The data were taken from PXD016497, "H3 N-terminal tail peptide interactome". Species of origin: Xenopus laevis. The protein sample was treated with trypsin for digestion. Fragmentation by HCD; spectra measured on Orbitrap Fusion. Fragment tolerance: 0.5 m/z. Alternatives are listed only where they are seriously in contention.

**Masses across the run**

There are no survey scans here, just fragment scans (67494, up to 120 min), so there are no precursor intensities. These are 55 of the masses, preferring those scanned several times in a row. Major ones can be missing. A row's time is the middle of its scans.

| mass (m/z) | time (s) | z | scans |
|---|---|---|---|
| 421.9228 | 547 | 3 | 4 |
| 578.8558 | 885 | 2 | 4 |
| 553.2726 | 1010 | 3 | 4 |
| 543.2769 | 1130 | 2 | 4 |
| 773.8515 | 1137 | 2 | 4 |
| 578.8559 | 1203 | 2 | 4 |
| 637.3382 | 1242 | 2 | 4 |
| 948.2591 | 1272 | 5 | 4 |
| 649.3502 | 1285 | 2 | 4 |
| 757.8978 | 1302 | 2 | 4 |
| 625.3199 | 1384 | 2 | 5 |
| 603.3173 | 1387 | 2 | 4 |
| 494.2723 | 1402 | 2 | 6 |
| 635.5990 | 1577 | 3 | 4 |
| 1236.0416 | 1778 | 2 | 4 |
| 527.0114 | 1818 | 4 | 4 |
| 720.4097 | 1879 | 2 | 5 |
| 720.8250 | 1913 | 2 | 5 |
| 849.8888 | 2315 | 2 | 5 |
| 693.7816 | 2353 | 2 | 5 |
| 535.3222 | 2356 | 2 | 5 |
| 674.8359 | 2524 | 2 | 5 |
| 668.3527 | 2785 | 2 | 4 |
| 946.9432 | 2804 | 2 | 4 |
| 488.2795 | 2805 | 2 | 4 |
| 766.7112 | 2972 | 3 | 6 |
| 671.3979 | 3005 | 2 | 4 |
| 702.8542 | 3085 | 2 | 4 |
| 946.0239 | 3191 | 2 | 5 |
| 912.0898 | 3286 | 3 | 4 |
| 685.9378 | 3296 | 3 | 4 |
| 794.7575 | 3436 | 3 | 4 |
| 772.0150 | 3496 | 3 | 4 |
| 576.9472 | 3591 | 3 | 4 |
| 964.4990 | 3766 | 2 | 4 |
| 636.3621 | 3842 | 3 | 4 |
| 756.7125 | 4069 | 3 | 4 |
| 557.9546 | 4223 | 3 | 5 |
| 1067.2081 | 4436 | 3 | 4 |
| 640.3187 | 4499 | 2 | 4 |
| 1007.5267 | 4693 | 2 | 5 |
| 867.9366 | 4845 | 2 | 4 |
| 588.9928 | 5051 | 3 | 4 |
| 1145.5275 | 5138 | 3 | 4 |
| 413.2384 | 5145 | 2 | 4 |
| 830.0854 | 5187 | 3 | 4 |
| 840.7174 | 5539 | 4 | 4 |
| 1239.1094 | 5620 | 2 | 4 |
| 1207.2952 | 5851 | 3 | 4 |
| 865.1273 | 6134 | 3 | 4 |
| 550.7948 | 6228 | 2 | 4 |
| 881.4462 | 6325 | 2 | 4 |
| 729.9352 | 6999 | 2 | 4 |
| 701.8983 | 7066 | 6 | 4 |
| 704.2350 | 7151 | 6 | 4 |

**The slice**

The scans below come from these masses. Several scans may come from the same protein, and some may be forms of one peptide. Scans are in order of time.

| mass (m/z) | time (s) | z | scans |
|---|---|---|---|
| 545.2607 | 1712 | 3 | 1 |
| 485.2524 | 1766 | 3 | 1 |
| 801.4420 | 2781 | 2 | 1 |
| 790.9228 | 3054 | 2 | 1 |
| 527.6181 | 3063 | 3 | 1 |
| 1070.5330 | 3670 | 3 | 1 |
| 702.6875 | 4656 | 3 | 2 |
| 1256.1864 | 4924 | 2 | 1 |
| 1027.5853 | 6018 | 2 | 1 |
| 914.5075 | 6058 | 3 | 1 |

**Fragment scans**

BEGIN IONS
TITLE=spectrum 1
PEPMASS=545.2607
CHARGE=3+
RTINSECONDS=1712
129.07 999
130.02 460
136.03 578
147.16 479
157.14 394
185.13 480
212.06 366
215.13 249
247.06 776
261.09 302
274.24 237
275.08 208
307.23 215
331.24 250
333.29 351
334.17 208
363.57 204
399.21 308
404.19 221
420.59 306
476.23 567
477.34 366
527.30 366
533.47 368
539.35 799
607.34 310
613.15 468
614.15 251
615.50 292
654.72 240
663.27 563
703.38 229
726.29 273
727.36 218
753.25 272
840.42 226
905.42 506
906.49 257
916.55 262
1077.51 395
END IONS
What each peak is:
- y1-18, 129.07
- p-18(3+), 539.35
- imm Y, 136.03
- y4, 476.23
- y1, 147.16
- y5, 613.15
- y10(2+), 607.34
- y7(2+), 420.59
- y6, 726.29
- y12(2+), 753.25
- y5 isotope, 614.15
- y7, 840.42
- b3-17, 404.19
- y5(2+), 307.23
- y6(2+), 363.57
Matches:
1. QYEMELNLHNNTK	99%

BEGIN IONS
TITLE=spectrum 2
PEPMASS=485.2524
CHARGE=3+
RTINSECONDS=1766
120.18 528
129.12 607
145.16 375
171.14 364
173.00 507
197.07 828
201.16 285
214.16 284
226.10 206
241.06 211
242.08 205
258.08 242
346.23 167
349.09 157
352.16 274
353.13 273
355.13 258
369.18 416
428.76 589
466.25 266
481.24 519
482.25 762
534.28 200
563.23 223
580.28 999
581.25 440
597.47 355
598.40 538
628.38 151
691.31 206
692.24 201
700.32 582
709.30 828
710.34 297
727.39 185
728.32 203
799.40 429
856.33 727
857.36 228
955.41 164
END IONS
What each peak is:
- y4, 580.28
- y5, 709.30
- y6, 856.33
- y1-18, 129.12
- y6(2+), 428.76
- imm F, 120.18
- b4-18, 481.24
- y4 isotope, 581.25
- y5 isotope, 710.34
- a2, 214.16
- b3-18, 352.16
- y3, 466.25
- y5(2+), 355.13
- y6 isotope, 857.36
- y4-17, 563.23
- y5-18, 691.31
- b6-17, 728.32
- b6-18, 727.39
- y5-18(2+), 346.23
- y7, 955.41
Matches:
1. QLQEVFENYRK	99%

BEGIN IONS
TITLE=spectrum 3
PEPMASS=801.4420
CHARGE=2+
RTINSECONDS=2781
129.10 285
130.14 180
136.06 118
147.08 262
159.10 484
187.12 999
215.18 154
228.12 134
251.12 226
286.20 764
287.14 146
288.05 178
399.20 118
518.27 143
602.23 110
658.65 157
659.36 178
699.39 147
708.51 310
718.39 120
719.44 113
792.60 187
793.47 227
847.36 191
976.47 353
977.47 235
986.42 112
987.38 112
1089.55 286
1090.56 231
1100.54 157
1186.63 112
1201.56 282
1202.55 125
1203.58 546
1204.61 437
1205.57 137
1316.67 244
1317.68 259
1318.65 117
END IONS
What each peak is:
- b2, 187.12
- b3, 286.20
- y10, 1203.58
- a2, 159.10
- y10 isotope, 1204.61
- y8, 976.47
- y12(2+), 708.51
- y9, 1089.55
- y1-18, 129.10
- y1, 147.08
- y11, 1316.67
- y8 isotope, 977.47
- y9 isotope, 1090.56
- y7, 847.36
- p-18(2+), 792.60
- y12-18(2+), 699.39
- y4, 518.27
- y6, 718.39
- b4, 399.20
- y10-17, 1186.63
- y10(2+), 602.23
Matches:
1. SVVLNLEESLNKEK	99%

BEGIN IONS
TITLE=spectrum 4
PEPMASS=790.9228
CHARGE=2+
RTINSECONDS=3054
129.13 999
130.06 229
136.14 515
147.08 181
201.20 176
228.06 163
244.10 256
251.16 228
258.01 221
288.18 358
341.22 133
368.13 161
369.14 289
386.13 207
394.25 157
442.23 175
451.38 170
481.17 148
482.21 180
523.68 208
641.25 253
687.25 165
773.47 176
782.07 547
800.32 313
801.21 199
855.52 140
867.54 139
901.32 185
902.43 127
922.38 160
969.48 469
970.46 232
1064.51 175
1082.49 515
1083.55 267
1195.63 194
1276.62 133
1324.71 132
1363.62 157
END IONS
What each peak is:
- p-18(2+), 782.07
- y9, 1082.49
- y8, 969.48
- y2, 288.18
- b3-17, 369.14
- y9 isotope, 1083.55
- y5, 641.25
- y8 isotope, 970.46
- b2, 258.01
- b3, 386.13
- y10, 1195.63
- b4-17, 482.21
- y9-18, 1064.51
- b3-18, 368.13
- b8-18, 922.38
- b4-18, 481.17
- y7, 855.52
- b11-17, 1276.62
Matches:
1. QEQIINTLTHDLR	99%

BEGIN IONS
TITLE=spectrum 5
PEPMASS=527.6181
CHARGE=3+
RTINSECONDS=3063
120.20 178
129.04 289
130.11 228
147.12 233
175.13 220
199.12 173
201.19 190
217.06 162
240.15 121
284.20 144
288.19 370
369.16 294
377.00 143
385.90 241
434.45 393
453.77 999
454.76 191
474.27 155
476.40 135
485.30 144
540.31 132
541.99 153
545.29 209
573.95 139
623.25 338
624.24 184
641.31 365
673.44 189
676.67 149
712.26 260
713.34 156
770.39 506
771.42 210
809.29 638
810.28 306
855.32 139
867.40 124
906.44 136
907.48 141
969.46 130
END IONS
The same neutral mass as scan 4, in a different charge state and at about the same time. The peaks in common include scan 4's y2, y5, y7 and y8.
What each peak is:
- y2, 288.19
- y5, 641.31
- y1, 175.13
- y9(2+), 541.99
- y8(2+) or y12(3+), 485.30
- y7, 855.32
- y8-18(2+), 476.40
- y4, 540.31
- y8, 969.46
- b2-18, 240.15
Matches:
1. QEQIINTLTHDLR	99%

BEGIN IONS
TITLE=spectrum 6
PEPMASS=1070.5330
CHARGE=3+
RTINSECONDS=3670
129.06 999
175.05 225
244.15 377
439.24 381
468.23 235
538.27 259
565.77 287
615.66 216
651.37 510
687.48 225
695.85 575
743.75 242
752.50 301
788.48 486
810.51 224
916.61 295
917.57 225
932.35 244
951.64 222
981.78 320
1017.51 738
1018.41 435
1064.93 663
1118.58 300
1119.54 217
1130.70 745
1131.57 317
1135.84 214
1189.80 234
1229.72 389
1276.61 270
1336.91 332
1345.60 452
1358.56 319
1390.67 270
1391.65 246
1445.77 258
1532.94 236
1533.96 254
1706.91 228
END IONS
What each peak is:
- y9, 1130.70
- y8, 1017.51
- p-18(3+), 1064.93
- b13(2+), 695.85
- y5, 651.37
- y6, 788.48
- y8 isotope, 1018.41
- y10, 1229.72
- y3, 439.24
- b25(2+), 1336.91
- y9 isotope, 1131.57
- b14(2+), 752.50
- b10, 1118.58
- y7, 916.61
- y9(2+), 565.77
- b12, 1276.61
- b13, 1390.67
- y4, 538.27
- y12, 1445.77
- y13 isotope, 1533.96
- b13 isotope, 1391.65
- b8, 932.35
- b14-18(2+) or b14-17(2+), 743.75
- y13, 1532.94
- y15, 1706.91
- y1, 175.05
- y14(2+), 810.51
- b10 isotope, 1119.54
- y10(2+), 615.66
Matches:
1. GNFVQRDDVSSANISSSSEVITQHLVTYR	99%

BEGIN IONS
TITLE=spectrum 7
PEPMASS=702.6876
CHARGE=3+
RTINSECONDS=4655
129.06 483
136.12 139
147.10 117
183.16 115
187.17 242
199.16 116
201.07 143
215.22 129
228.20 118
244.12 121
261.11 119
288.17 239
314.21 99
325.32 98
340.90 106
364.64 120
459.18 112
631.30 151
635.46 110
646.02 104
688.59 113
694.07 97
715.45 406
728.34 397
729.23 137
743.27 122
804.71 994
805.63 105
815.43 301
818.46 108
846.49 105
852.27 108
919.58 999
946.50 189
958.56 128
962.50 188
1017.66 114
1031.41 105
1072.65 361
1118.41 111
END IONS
What each peak is:
- a2 or y1-18, 129.06
- y8, 728.34
- y9, 815.43
- b3, 288.17
- y10, 946.50
- y7, 631.30
- y2-17 or b4(2+), 201.07
- y8 isotope, 729.23
- y1, 147.10
- y11, 1017.66
- y5, 459.18
Matches:
1. GVMLSEEELTAMSPTAAAVAK	90%

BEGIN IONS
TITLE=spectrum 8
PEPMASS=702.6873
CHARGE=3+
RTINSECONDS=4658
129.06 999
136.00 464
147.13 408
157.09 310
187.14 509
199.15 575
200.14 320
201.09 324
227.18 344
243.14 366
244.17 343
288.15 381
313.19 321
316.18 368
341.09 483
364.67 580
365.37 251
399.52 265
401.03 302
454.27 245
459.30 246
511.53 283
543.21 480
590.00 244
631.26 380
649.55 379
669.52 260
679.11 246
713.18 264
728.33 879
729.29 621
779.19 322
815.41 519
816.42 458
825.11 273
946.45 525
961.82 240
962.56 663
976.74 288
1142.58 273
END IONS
Same precursor as scan 7 and at about the same time. The peaks in common include that scan's b3, y1, y5, y7, y8, y9 and y10.
What each peak is:
- a2 or y1-18, 129.06
- y8, 728.33
- y10, 946.45
- y9, 815.41
- y1, 147.13
- b3, 288.15
- y7, 631.26
- y7(2+), 316.18
- b2, 157.09
- b4, 401.03
- b11-18, 1142.58
- y5, 459.30
Matches:
1. GVMLSEEELTAMSPTAAAVAK	90%

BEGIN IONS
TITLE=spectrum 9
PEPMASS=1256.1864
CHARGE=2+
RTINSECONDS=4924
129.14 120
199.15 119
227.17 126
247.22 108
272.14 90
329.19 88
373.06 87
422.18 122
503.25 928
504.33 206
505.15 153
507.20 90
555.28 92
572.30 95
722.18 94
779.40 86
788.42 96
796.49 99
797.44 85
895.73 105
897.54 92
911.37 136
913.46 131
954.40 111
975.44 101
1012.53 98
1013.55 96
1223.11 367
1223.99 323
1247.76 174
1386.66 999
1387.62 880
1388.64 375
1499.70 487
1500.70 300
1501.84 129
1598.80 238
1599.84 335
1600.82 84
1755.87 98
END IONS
What each peak is:
- y13, 1386.66
- y13 isotope, 1387.62
- y14, 1499.70
- y14 isotope, 1500.70
- y15, 1598.80
- b9, 913.46
- b2, 227.17
- a2, 199.15
- y9, 975.44
- b8-18, 796.49
- b10, 1012.53
- b5, 555.28
- y2, 272.14
- y3, 373.06
Matches:
1. ILLSQTTGVVLPAQDETALTSTPR	90%

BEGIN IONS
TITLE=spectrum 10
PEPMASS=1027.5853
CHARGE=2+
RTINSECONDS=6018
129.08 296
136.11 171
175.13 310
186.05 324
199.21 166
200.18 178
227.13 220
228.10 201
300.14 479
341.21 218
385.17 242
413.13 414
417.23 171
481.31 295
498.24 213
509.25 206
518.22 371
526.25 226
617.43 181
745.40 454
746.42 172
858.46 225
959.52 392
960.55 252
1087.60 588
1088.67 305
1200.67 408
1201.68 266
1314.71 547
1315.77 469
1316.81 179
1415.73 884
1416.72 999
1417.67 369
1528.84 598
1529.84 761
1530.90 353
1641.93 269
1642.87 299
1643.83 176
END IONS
What each peak is:
- y12, 1415.73
- y13, 1528.84
- y9, 1087.60
- y11, 1314.71
- b3, 300.14
- y11 isotope, 1315.77
- y6, 745.40
- b4, 413.13
- y10, 1200.67
- y8, 959.52
- y4, 518.22
- b2, 186.05
- y1, 175.13
- y9 isotope, 1088.67
- y14 isotope, 1642.87
- y14, 1641.93
- y10 isotope, 1201.68
- y8 isotope, 960.55
- a4, 385.17
- b5, 526.25
- y7, 858.46
- a5, 498.24
- b5-17, 509.25
- y5, 617.43
- y6 isotope, 746.42
- y3, 417.23
Matches:
1. GQNLLLTNLQTIQVTLER	99%

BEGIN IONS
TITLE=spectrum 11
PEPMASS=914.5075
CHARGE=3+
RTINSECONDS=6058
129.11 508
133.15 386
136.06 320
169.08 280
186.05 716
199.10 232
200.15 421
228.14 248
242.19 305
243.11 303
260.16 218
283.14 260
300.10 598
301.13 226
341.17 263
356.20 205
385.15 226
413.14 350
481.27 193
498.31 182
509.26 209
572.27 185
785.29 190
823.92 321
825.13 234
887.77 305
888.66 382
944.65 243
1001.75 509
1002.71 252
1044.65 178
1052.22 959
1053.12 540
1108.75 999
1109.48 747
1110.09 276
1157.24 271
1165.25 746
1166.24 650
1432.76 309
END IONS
Against scan 10, the neutral mass is about 687.34 Da heavier. Shared peaks include scan 10's b2, b3 and b4. Moved by the same mass: scan 10's y6 to 1432.76 (y12 here).
What each peak is:
- y19(2+), 1108.75
- y18(2+), 1052.22
- y20(2+), 1165.25
- b2, 186.05
- b3, 300.10
- y17(2+), 1001.75
- y1-18, 129.11
- b4, 413.14
- y14(2+), 823.92
- y12, 1432.76
- y2-18, 242.19
- y15(2+), 887.77
- b2-17, 169.08
- b3-17, 283.14
- y16(2+), 944.65
- a4, 385.15
- y2, 260.16
- b5-17, 509.26
- a5, 498.31
Matches:
1. GQNLLLTNLQTIQVTLERSETEIK	90%

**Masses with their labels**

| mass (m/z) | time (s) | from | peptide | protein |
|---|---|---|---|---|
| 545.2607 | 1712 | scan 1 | QYEMELNLHNNTK | tpr |
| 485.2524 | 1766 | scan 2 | QLQEVFENYRK | tpr |
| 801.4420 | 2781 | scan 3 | SVVLNLEESLNKEK | tpr |
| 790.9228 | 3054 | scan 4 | QEQIINTLTHDLR | tpr |
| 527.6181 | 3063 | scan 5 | QEQIINTLTHDLR | tpr |
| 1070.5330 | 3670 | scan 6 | GNFVQRDDVSSANISSSSEVITQHLVTYR | tpr |
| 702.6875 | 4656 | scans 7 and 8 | GVMLSEEELTAMSPTAAAVAK | tpr |
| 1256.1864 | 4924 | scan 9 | ILLSQTTGVVLPAQDETALTSTPR | tpr |
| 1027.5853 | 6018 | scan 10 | GQNLLLTNLQTIQVTLER | tpr |
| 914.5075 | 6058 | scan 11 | GQNLLLTNLQTIQVTLERSETEIK | tpr |

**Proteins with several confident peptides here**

- Scans 1, 2, 3, 4, 5, 6, 7, 8, 9, 10 and 11: 9 peptides of Nucleoprotein TPR (tpr, Q5EE04). These scans cover residues 43-63, 188-216, 291-314, 348-358, 430-442, 485-508, 553-565 and 642-655 of its 1997 residues.